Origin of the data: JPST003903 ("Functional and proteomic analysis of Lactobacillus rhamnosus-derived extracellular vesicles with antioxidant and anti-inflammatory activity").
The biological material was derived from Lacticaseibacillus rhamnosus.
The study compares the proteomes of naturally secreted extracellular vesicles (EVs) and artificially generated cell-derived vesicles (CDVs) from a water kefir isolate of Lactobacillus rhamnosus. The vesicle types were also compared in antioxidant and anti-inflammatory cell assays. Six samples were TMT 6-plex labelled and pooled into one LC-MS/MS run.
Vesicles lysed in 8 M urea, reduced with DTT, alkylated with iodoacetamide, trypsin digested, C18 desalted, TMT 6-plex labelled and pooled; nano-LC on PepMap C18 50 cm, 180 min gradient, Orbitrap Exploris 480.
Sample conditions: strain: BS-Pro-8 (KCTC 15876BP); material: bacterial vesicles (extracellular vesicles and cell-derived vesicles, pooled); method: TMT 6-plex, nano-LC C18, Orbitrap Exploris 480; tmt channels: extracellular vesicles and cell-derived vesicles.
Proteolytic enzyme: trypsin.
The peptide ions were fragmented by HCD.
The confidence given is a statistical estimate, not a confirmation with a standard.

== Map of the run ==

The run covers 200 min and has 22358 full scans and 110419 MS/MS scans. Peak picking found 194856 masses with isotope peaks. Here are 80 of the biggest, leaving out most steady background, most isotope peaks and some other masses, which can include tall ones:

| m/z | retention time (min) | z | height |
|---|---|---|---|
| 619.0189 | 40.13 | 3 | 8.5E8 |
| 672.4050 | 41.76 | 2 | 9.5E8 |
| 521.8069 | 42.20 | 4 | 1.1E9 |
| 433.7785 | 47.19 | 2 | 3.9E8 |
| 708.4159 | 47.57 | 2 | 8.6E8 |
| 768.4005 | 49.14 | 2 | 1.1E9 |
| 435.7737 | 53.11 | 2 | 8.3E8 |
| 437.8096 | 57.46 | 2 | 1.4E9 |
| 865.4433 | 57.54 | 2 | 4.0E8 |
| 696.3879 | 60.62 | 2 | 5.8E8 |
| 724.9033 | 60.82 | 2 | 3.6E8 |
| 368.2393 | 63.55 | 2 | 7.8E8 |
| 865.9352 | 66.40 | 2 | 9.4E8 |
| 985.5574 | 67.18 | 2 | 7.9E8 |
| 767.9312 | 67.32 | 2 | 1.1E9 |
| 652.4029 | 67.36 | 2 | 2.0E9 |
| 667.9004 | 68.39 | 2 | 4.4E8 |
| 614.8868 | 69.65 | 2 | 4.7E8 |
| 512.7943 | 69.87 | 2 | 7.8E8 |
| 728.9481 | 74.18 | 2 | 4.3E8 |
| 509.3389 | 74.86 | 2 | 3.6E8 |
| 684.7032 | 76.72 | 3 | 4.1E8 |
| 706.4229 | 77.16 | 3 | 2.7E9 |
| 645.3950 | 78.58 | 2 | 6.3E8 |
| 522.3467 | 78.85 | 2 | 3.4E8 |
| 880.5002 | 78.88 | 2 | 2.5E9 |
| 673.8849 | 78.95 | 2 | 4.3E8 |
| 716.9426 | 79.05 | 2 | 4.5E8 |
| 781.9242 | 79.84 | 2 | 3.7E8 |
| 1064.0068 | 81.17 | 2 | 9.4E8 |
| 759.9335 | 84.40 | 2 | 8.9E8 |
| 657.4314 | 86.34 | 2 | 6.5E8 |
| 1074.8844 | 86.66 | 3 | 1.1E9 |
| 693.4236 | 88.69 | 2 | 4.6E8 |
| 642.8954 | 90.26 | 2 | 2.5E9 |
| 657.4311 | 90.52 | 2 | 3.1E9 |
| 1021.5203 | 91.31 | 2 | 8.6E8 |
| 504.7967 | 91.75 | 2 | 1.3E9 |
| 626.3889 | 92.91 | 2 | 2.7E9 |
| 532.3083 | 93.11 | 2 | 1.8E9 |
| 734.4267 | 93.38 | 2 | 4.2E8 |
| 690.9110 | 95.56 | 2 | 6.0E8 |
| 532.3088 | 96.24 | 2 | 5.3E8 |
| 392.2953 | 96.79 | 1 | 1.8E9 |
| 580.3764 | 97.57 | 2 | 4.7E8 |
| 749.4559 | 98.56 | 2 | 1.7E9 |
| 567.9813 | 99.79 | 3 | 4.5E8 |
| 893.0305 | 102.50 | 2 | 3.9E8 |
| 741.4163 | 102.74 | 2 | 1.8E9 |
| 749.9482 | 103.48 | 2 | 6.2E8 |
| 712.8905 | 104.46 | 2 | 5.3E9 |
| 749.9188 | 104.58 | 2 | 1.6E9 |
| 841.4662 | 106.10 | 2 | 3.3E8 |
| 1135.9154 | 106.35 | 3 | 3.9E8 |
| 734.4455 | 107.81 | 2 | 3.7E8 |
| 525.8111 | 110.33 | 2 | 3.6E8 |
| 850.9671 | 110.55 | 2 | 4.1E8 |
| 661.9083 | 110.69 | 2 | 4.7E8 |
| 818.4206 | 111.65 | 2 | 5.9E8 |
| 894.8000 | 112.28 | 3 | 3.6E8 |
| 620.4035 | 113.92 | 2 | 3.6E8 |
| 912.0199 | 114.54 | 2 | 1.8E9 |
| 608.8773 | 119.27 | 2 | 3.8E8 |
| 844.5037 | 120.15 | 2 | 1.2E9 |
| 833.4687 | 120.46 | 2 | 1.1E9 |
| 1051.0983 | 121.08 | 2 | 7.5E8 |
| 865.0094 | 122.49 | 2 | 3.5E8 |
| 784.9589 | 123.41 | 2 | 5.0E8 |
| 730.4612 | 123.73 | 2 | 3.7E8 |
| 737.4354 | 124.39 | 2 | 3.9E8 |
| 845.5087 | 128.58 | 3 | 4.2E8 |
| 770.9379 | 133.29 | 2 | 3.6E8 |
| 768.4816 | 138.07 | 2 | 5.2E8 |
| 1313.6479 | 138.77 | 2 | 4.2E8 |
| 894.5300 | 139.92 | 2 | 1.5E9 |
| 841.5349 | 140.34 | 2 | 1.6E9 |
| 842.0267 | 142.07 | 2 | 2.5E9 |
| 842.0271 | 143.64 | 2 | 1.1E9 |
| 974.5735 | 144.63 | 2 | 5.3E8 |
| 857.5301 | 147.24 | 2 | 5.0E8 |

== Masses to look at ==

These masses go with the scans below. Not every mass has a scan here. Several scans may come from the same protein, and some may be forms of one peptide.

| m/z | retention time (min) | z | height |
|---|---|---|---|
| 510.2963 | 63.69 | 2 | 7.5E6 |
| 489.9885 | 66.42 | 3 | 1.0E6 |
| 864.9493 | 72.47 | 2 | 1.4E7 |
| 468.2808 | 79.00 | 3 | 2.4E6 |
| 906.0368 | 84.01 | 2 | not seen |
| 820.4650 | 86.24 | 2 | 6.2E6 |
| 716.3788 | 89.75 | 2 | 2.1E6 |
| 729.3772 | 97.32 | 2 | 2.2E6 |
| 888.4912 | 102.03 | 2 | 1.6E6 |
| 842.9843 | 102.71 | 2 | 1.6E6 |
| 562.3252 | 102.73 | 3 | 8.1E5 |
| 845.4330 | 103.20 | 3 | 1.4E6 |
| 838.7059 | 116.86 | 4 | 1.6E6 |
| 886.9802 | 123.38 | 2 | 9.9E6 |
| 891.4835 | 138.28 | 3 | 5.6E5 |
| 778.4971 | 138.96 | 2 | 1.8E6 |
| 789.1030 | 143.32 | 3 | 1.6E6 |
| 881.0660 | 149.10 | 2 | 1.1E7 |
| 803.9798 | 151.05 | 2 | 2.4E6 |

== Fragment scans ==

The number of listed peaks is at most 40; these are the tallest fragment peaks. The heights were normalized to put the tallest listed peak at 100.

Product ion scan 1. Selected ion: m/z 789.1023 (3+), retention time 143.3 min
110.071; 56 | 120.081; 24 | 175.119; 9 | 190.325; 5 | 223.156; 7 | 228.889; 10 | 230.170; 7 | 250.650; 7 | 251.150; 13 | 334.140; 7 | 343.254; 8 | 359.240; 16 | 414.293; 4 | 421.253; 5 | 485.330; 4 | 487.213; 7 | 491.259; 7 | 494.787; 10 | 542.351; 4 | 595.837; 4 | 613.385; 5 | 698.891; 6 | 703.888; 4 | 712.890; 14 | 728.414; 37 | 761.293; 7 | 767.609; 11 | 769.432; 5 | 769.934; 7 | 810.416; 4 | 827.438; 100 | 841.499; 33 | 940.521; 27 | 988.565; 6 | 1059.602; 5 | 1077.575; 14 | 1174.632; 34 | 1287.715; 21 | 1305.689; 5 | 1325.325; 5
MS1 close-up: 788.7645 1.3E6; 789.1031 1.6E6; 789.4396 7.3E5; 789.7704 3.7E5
What each peak is: {"y1": 175.119, "y3": 359.240, "y7": 827.438, "y8": 940.521, "y9": 1077.575, "y10++": 595.837, "y11": 1305.689, "b1": 343.254, "b2": 414.293, "b3": 485.330, "b4": 542.351, "b5": 613.385, "b6": 728.414, "b7": 841.499, "b8": 988.565, "b9": 1059.602, "b10": 1174.632, "b11": 1287.715, "b12++": 712.890, "b13++": 769.432, "y7-NH3": 810.416, "b12-H2O++": 703.888, "internal LH-CO": 223.156, "internal LH": 251.150, "internal FAD": 334.140, "imm H": 110.071, "imm F": 120.081, "whole tag": 230.170, "b13++ M+1": 769.934}
Proposed peptide: [TMT6plex]-IAAGADLFADLHLPQQDALR picked at isotope +1 (0.99)
From: Pyruvate carboxylase (E6L36_08075, A0A508Z876)

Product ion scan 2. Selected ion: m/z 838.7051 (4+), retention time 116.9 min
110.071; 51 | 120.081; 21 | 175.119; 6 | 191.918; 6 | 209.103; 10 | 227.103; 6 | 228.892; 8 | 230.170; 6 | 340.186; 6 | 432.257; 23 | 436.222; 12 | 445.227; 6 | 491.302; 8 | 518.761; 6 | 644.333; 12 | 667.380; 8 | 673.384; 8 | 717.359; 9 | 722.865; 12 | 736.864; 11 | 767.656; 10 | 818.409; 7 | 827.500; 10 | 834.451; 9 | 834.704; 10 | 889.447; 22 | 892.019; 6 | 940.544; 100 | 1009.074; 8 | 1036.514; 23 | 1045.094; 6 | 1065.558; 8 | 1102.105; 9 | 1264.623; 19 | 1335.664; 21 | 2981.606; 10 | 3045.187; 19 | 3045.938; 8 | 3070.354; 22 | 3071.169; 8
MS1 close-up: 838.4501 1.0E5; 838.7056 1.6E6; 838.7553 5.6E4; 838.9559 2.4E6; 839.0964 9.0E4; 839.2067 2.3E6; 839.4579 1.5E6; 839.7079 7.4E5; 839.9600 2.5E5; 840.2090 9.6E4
What each peak is: {"y1": 175.119, "y4": 432.257, "y6": 644.333, "y13++": 827.500, "y14++": 892.019, "y15++": 940.544, "y16++": 1009.074, "y18++": 1102.105, "b5": 717.359, "b6": 818.409, "b7": 889.447, "b8": 1036.514, "b10": 1264.623, "b11": 1335.664, "b12++": 736.864, "p-NH3++++": 834.451, "internal AH": 209.103, "internal PE": 227.103, "internal PEL": 340.186, "imm H": 110.071, "imm F": 120.081, "whole tag": 230.170, "p-NH3++++ M+1": 834.704}
Proposed peptide: [TMT6plex]-TGEAETAFIDAHPELLQVQAK[TMT6plex]PDVASR (0.99)
From: Pyruvate carboxylase (E6L36_08075, A0A508Z876)

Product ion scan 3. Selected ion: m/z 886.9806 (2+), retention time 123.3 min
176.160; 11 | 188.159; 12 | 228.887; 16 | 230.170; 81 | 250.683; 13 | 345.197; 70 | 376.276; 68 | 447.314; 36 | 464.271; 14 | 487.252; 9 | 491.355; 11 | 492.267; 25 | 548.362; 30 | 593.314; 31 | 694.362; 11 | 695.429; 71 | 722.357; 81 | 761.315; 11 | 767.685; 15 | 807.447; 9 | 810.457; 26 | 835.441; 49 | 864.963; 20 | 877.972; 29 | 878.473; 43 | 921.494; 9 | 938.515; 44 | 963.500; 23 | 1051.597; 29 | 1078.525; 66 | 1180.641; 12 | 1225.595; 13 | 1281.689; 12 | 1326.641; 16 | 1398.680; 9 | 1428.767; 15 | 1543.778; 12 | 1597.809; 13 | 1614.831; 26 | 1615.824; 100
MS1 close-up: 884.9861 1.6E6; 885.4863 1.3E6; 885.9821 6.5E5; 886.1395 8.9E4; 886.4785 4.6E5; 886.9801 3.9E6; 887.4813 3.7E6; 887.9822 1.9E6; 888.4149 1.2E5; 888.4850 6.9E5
What each peak is: {"y1": 376.276, "y2": 447.314, "y3": 548.362, "y4": 695.429, "y5": 810.457, "y6": 938.515, "y7": 1051.597, "y8": 1180.641, "y9": 1281.689, "y10": 1428.767, "b1": 345.197, "b2": 492.267, "b3": 593.314, "b4": 722.357, "b5": 835.441, "b6": 963.500, "b7": 1078.525, "b8": 1225.595, "b9": 1326.641, "y6-NH3": 921.494, "a2": 464.271, "a4": 694.362, "a5": 807.447, "p-H2O++": 877.972, "p-NH3++": 878.473, "whole tag": 230.170}
Proposed peptide: [TMT6plex]-DFTEIQDFTAK[TMT6plex] (0.99)
From: Pyruvate carboxylase (E6L36_08075, A0A508Z876)

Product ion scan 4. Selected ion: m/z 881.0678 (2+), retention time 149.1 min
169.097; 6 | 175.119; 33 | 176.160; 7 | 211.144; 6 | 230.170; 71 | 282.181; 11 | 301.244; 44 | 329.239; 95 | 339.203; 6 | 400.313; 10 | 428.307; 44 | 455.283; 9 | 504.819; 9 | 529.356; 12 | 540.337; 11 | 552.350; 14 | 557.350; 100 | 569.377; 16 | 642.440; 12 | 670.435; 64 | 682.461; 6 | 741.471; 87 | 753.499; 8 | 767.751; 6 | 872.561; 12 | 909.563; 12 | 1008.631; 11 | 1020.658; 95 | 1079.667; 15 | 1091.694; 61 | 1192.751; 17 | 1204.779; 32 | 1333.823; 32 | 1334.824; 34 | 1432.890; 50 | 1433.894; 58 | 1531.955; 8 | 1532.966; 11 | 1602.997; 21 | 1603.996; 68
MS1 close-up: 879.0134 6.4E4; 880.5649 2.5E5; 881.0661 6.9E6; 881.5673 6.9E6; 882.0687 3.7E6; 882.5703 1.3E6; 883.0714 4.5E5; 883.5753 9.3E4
What each peak is: {"y1": 175.119, "y5": 569.377, "y6": 682.461, "y7": 753.499, "y10": 1020.658, "y11": 1091.694, "y12": 1204.779, "y13": 1333.823, "y14": 1432.890, "b1": 329.239, "b2": 428.307, "b3": 557.350, "b4": 670.435, "b5": 741.471, "b7": 909.563, "b8": 1008.631, "b9": 1079.667, "b10": 1192.751, "y5-NH3": 552.350, "a1": 301.244, "a2": 400.313, "a3": 529.356, "a4": 642.440, "internal AP": 169.097, "internal LP": 211.144, "internal IAP": 282.181, "internal APAV": 339.203, "whole tag": 230.170, "y13 M+1": 1334.824, "y14 M+1": 1433.894}
Proposed peptide: [TMT6plex]-VVEIAPAVALPLALR (0.99)
From: Pyruvate carboxylase (E6L36_08075, A0A508Z876)

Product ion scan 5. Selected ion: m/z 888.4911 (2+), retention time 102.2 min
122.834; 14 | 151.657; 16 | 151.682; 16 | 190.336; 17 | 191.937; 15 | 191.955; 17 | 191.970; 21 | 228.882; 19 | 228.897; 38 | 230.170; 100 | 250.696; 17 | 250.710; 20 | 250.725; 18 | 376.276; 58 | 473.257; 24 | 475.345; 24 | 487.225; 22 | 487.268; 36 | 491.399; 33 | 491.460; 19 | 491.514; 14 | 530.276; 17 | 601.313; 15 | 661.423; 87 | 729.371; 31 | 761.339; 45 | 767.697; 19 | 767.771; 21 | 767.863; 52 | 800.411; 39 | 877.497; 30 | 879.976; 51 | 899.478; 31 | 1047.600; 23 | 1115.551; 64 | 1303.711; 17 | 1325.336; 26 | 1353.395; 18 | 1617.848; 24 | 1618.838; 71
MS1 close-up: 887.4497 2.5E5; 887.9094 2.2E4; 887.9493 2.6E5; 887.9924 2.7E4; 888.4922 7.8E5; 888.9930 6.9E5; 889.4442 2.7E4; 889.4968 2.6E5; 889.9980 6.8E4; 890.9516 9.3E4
What each peak is: {"y1": 376.276, "y2": 475.345, "y3": 661.423, "y5": 877.497, "y7": 1047.600, "y10": 1303.711, "b2": 473.257, "b3": 530.276, "b4": 601.313, "b5": 729.371, "b6": 800.411, "b7": 899.478, "b9": 1115.551, "p-NH3++": 879.976, "whole tag": 230.170}
Proposed peptide: [TMT6plex]-NEGAQAVTDWVK[TMT6plex] (0.99)
From: Pyruvate carboxylase (E6L36_08075, A0A508Z876)

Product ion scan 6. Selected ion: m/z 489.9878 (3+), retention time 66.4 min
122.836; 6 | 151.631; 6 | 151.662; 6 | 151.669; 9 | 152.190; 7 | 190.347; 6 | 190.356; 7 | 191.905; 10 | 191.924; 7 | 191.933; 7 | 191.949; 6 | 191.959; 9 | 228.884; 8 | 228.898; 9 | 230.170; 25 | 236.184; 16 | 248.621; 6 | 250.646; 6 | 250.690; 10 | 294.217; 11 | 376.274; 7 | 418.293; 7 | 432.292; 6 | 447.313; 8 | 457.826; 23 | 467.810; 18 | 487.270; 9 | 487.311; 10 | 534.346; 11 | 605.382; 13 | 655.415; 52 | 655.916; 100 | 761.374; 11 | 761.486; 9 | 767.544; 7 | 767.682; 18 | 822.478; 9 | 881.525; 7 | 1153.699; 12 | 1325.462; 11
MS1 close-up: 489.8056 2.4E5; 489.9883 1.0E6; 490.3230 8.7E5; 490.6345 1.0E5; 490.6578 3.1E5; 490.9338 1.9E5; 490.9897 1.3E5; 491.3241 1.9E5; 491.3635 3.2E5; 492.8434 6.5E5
What each peak is: {"y1": 376.274, "y2": 447.313, "y3": 534.346, "y4": 605.382, "y6": 881.525, "b1++": 294.217, "b3++": 432.292, "b4++": 467.810, "whole tag": 230.170}
Proposed peptide: [TMT6plex]-K[TMT6plex]YLASAK[TMT6plex] (0.50); else [TMT6plex]-K[TMT6plex]YIASAK[TMT6plex] (0.50)
Mass alone cannot separate the I and L versions.
From: Pyruvate carboxylase (E6L36_08075, A0A508Z876)

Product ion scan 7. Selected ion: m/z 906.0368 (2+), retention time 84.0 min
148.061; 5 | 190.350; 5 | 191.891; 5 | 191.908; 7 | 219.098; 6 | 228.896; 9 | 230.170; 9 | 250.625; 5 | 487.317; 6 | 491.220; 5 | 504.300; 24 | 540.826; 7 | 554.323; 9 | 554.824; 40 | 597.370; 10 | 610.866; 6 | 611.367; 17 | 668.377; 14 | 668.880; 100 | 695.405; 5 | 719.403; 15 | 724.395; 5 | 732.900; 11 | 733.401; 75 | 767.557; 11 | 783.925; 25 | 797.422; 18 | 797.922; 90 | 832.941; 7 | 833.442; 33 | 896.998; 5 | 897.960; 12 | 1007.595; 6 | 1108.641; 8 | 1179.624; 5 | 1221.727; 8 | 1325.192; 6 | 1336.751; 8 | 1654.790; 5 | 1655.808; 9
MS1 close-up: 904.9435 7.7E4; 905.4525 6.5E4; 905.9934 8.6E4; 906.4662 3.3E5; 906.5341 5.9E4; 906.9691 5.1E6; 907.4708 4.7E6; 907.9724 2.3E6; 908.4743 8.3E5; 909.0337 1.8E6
What each peak is: {"b3": 487.317, "b5": 695.405, "whole tag": 230.170}
Proposed peptide: [TMT6plex]-ASVHAPSFPAAVAK[TMT6plex] (0.35); else other (0.65)
From: Pyruvate carboxylase (E6L36_08075, A0A508Z876), if the peptide is right

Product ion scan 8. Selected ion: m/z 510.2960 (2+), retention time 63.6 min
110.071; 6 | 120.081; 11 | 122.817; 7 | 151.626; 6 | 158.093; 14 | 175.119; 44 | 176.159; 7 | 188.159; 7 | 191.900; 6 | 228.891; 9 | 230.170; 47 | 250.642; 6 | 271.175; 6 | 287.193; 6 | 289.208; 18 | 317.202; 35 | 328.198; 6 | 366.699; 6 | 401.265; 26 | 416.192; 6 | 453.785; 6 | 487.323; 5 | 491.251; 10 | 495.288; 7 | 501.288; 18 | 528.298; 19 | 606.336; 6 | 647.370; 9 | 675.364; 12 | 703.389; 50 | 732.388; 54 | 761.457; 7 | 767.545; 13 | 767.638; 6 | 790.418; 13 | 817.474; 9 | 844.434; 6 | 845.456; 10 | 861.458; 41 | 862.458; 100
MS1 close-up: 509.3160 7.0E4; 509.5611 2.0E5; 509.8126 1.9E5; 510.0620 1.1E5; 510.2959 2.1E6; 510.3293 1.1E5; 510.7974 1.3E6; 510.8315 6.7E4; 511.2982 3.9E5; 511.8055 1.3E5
What each peak is: {"y1": 175.119, "y6": 606.336, "y7": 703.389, "b1": 317.202, "b4": 528.298, "b5": 675.364, "b6": 732.388, "y1-NH3": 158.093, "y2-NH3": 271.175, "y3-NH3": 328.198, "a1": 289.208, "a5": 647.370, "p-H2O++": 501.288, "internal PGGFG": 416.192, "imm F": 120.081, "whole tag": 230.170}
Proposed peptide: [TMT6plex]-SPGGFGIR (0.99)
From: Pyruvate carboxylase (E6L36_08075, A0A508Z876)

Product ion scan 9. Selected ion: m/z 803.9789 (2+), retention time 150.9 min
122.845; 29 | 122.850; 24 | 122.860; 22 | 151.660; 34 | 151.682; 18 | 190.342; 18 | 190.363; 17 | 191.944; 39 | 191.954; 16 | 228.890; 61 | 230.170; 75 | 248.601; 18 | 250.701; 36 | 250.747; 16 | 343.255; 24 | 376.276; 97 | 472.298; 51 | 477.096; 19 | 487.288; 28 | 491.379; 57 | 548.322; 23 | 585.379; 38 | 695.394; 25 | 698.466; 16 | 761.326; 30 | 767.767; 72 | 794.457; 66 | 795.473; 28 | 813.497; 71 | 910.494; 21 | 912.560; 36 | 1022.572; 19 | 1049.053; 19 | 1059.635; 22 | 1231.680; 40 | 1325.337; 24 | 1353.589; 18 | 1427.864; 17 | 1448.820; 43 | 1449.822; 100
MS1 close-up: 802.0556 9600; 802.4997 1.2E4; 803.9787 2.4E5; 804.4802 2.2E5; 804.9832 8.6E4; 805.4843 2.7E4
What each peak is: {"y1": 376.276, "y3": 548.322, "y4": 695.394, "y5": 794.457, "y7": 1022.572, "b1": 343.255, "b2": 472.298, "b3": 585.379, "b4": 698.466, "b5": 813.497, "b6": 912.560, "b7": 1059.635, "b9": 1231.680, "p-NH3++": 795.473, "whole tag": 230.170}
Proposed peptide: [TMT6plex]-LELLDVFGDK[TMT6plex] (0.99)
From: Pyruvate carboxylase (E6L36_08075, A0A508Z876)

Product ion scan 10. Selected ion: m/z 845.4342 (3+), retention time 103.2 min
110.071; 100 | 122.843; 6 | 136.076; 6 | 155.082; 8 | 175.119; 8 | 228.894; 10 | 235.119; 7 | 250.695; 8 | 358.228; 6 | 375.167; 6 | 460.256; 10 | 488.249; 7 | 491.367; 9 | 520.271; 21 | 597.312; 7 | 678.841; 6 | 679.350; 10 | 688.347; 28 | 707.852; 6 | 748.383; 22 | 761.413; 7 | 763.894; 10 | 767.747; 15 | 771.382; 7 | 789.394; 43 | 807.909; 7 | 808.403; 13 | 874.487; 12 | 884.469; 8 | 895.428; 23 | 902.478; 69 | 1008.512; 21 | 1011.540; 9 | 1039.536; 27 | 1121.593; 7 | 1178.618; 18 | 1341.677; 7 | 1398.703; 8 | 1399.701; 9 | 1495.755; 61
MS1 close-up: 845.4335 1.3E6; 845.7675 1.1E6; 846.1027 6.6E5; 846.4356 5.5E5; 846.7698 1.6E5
What each peak is: {"y1": 175.119, "y6": 679.350, "y7": 808.403, "y8": 895.428, "y9": 1008.512, "y10": 1121.593, "y11": 1178.618, "y12": 1341.677, "y13": 1398.703, "y14": 1495.755, "y14++": 748.383, "b1": 358.228, "b5": 688.347, "b6": 789.394, "b7": 902.478, "b8": 1039.536, "b8++": 520.271, "b10++": 597.312, "b11++": 678.841, "b13++": 763.894, "y15-H2O++": 807.909, "b6-H2O": 771.382, "b7-H2O": 884.469, "a7": 874.487, "a8": 1011.540, "internal PG": 155.082, "internal HP": 235.119, "internal PGYG": 375.167, "internal PGYGL": 488.249, "imm H": 110.071, "imm Y": 136.076, "y13 M+1": 1399.701}
Proposed peptide: [TMT6plex]-QSGADTIHPGYGLLSENATFAR (0.99)
From: Pyruvate carboxylase (E6L36_08075, A0A508Z876)

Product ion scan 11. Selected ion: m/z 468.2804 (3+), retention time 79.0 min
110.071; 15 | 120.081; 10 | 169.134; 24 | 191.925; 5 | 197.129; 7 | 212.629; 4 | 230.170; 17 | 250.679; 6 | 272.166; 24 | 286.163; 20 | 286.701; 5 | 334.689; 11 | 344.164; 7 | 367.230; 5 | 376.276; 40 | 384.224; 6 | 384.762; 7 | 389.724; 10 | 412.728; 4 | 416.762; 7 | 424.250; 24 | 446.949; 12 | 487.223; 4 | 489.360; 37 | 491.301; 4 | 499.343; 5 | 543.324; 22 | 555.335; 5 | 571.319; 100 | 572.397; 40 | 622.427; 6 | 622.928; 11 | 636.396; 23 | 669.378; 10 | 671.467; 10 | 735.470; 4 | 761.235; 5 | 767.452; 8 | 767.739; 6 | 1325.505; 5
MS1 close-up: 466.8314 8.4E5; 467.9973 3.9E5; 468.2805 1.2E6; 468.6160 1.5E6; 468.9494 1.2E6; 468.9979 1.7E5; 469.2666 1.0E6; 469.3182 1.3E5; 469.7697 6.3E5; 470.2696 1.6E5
What each peak is: {"y1": 376.276, "y2": 489.360, "y3": 636.396, "y4": 735.470, "y5++": 416.762, "b1": 367.230, "b2": 424.250, "b2++": 212.629, "b3": 571.319, "b3++": 286.163, "b4++": 334.689, "b5++": 384.224, "y3-CH4SO": 572.397, "y4-CH4SO": 671.467, "y5-CH4SO++": 384.762, "a3": 543.324, "p-CH4SO+++": 446.949, "internal PV-CO": 169.134, "internal PV": 197.129, "internal PVM[Oxidation]": 344.164, "imm H": 110.071, "imm F": 120.081, "whole tag": 230.170}
Proposed peptide: [TMT6plex]-HGFPVM[Oxidation]LK[TMT6plex] (0.99)
From: Pyruvate carboxylase (E6L36_08075, A0A508Z876)

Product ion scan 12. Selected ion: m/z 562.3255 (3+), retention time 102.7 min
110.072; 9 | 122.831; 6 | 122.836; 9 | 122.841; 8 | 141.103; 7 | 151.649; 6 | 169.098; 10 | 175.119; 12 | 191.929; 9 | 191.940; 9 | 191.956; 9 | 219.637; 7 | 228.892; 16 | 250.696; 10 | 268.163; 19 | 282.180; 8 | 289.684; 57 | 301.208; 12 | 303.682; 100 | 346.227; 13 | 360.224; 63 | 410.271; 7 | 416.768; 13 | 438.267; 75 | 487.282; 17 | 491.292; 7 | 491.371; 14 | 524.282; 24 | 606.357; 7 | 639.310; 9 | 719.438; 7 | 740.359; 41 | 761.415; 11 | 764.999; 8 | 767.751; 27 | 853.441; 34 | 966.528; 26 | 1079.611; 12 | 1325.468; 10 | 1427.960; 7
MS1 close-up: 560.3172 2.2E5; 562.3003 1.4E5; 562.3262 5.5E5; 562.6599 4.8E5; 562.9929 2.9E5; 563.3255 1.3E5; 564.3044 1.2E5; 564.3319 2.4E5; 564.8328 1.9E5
What each peak is: {"y1": 175.119, "y4": 524.282, "y5": 639.310, "y6": 740.359, "y7": 853.441, "y8": 966.528, "y9": 1079.611, "b1": 301.208, "b2": 438.267, "b2++": 219.637, "b3++": 268.163, "b4": 606.357, "b4++": 303.682, "b5": 719.438, "b5++": 360.224, "b6++": 416.768, "a2": 410.271, "internal PA-CO": 141.103, "internal PA": 169.098, "internal PAL": 282.180, "imm H": 110.072}
Proposed peptide: [TMT6plex]-AHPALLLTDTTFR (0.99)
From: Pyruvate carboxylase (E6L36_08075, A0A508Z876)

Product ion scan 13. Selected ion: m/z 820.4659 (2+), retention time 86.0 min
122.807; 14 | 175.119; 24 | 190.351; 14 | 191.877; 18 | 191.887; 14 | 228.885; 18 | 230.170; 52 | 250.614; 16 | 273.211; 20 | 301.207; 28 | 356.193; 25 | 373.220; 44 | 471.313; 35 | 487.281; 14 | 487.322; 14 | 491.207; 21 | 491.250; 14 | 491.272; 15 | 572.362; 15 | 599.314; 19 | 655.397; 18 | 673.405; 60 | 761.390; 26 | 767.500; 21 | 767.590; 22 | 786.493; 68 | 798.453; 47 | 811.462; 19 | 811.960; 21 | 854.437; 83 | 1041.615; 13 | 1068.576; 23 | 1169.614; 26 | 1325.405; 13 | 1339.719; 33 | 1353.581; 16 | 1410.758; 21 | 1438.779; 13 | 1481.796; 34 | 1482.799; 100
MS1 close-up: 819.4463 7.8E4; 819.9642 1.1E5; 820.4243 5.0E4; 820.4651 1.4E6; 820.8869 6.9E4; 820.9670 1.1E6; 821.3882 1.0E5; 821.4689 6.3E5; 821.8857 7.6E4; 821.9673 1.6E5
What each peak is: {"y1": 175.119, "y3": 373.220, "y5": 599.314, "y8": 854.437, "y10": 1068.576, "y11": 1169.614, "y13": 1339.719, "b1": 301.207, "b3": 471.313, "b4": 572.362, "b5": 673.405, "b6": 786.493, "b9": 1041.615, "y3-NH3": 356.193, "b5-H2O": 655.397, "a1": 273.211, "p-H2O++": 811.462, "whole tag": 230.170, "p-H2O++ M+1": 811.960}
Proposed peptide: [TMT6plex]-AGLTTIPGTPEPTR (0.99)
From: Pyruvate carboxylase (E6L36_08075, A0A508Z876)

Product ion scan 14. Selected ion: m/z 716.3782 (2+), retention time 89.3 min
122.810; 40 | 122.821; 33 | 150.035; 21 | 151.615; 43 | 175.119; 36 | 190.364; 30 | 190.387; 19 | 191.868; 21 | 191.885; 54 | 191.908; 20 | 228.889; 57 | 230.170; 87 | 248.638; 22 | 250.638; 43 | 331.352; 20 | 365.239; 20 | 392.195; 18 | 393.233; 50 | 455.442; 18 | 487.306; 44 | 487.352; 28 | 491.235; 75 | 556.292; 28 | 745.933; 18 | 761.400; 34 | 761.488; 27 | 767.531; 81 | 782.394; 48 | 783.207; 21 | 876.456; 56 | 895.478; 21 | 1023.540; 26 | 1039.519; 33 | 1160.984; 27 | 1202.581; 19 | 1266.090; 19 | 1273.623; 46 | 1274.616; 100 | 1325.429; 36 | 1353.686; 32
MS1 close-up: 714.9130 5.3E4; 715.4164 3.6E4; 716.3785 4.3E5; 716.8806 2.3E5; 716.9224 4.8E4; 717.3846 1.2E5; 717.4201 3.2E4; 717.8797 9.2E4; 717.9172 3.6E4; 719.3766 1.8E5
What each peak is: {"y1": 175.119, "y7": 876.456, "y8": 1039.519, "b1": 393.233, "b2": 556.292, "b4": 782.394, "b5": 895.478, "b6": 1023.540, "y3-NH3": 392.195, "y6-H2O": 761.400, "a1": 365.239, "whole tag": 230.170}
Proposed peptide: [TMT6plex]-YYPELQYAR (0.99)
From: Pyruvate carboxylase (E6L36_08075, A0A508Z876)

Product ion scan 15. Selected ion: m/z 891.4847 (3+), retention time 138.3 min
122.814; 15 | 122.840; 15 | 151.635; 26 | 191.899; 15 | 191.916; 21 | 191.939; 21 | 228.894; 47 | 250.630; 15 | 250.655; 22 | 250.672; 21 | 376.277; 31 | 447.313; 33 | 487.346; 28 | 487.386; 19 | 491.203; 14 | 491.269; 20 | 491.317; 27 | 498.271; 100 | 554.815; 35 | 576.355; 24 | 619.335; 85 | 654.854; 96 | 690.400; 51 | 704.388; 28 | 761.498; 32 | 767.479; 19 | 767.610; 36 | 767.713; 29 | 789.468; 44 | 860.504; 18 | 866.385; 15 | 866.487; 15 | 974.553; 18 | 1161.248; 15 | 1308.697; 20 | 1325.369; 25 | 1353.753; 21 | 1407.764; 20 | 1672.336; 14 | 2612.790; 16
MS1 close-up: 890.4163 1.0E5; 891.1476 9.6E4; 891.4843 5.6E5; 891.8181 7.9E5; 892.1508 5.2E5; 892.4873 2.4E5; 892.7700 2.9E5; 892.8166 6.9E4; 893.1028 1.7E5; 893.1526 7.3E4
What each peak is: {"y1": 376.277, "y2": 447.313, "y3": 576.355, "y4": 690.400, "y5": 789.468, "y6": 860.504, "y7": 974.553, "b6": 866.487, "b7++": 498.271, "b8++": 554.815, "b9++": 619.335, "b10": 1308.697, "b10++": 654.854, "b11": 1407.764, "b11++": 704.388}
Proposed peptide: [TMT6plex]-IVHSEAELEAVYQNAVNEAK[TMT6plex] (0.99)
From: Pyruvate carboxylase (E6L36_08075, A0A508Z876)

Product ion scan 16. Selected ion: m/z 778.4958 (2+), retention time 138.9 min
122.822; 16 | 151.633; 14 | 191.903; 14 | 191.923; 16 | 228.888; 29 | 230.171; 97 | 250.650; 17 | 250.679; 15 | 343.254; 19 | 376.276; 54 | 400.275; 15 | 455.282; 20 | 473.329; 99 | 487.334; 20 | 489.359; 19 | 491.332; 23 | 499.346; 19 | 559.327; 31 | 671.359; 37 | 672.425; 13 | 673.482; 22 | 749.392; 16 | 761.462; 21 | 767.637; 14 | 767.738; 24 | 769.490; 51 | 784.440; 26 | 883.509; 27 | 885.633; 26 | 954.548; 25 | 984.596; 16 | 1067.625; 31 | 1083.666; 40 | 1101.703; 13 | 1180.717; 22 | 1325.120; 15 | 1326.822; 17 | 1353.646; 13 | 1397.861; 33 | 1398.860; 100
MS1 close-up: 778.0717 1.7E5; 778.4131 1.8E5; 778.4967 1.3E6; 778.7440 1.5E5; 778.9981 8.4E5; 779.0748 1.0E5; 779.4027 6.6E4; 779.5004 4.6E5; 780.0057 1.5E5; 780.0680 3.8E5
What each peak is: {"y1": 376.276, "y2": 489.359, "y4": 673.482, "y6": 885.633, "y8": 1101.703, "b2": 455.282, "b4": 671.359, "b5": 784.440, "b6": 883.509, "b7": 954.548, "b8": 1067.625, "b9": 1180.717, "p-H2O++": 769.490, "whole tag": 230.171}
Proposed peptide: [TMT6plex]-PQTDLVALLK[TMT6plex] (0.99)
From: Pyruvate carboxylase (E6L36_08075, A0A508Z876)

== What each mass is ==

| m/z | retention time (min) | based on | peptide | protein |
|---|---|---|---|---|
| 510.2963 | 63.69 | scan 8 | [TMT6plex]-SPGGFGIR | Pyruvate carboxylase (A0A508Z876) |
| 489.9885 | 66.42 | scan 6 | [TMT6plex]-K[TMT6plex]YLASAK[TMT6plex] (I or L uncertain) | Pyruvate carboxylase (A0A508Z876) |
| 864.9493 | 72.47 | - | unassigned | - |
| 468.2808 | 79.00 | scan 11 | [TMT6plex]-HGFPVM[Oxidation]LK[TMT6plex] | Pyruvate carboxylase (A0A508Z876) |
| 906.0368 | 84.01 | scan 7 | [TMT6plex]-ASVHAPSFPAAVAK[TMT6plex] (only a guess) | Pyruvate carboxylase (A0A508Z876), if the peptide is right |
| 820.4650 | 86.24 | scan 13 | [TMT6plex]-AGLTTIPGTPEPTR | Pyruvate carboxylase (A0A508Z876) |
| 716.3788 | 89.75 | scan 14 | [TMT6plex]-YYPELQYAR | Pyruvate carboxylase (A0A508Z876) |
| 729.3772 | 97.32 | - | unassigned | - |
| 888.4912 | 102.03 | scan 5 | [TMT6plex]-NEGAQAVTDWVK[TMT6plex] | Pyruvate carboxylase (A0A508Z876) |
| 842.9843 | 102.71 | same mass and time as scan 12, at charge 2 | [TMT6plex]-AHPALLLTDTTFR | Pyruvate carboxylase (A0A508Z876) |
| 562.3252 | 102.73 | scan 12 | [TMT6plex]-AHPALLLTDTTFR | Pyruvate carboxylase (A0A508Z876) |
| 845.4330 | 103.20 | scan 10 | [TMT6plex]-QSGADTIHPGYGLLSENATFAR | Pyruvate carboxylase (A0A508Z876) |
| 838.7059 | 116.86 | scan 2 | [TMT6plex]-TGEAETAFIDAHPELLQVQAK[TMT6plex]PDVASR | Pyruvate carboxylase (A0A508Z876) |
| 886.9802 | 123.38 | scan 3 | [TMT6plex]-DFTEIQDFTAK[TMT6plex] | Pyruvate carboxylase (A0A508Z876) |
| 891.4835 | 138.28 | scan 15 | [TMT6plex]-IVHSEAELEAVYQNAVNEAK[TMT6plex] | Pyruvate carboxylase (A0A508Z876) |
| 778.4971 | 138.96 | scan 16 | [TMT6plex]-PQTDLVALLK[TMT6plex] | Pyruvate carboxylase (A0A508Z876) |
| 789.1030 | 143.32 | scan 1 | [TMT6plex]-IAAGADLFADLHLPQQDALR picked at isotope +1 | Pyruvate carboxylase (A0A508Z876) |
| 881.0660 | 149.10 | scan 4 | [TMT6plex]-VVEIAPAVALPLALR | Pyruvate carboxylase (A0A508Z876) |
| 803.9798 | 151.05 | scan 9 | [TMT6plex]-LELLDVFGDK[TMT6plex] | Pyruvate carboxylase (A0A508Z876) |

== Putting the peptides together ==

- Scans 1, 2, 3, 4, 5, 6, 8, 9, 10, 11, 12, 13, 14, 15 and 16: 15 peptides of Pyruvate carboxylase (E6L36_08075, A0A508Z876). These scans cover residues 72-93, 107-116, 126-158, 170-189, 201-207, 238-252, 314-333, 364-371, 438-464, 487-495 and 502-536 of its 1145 residues. Scan 7 may belong here too.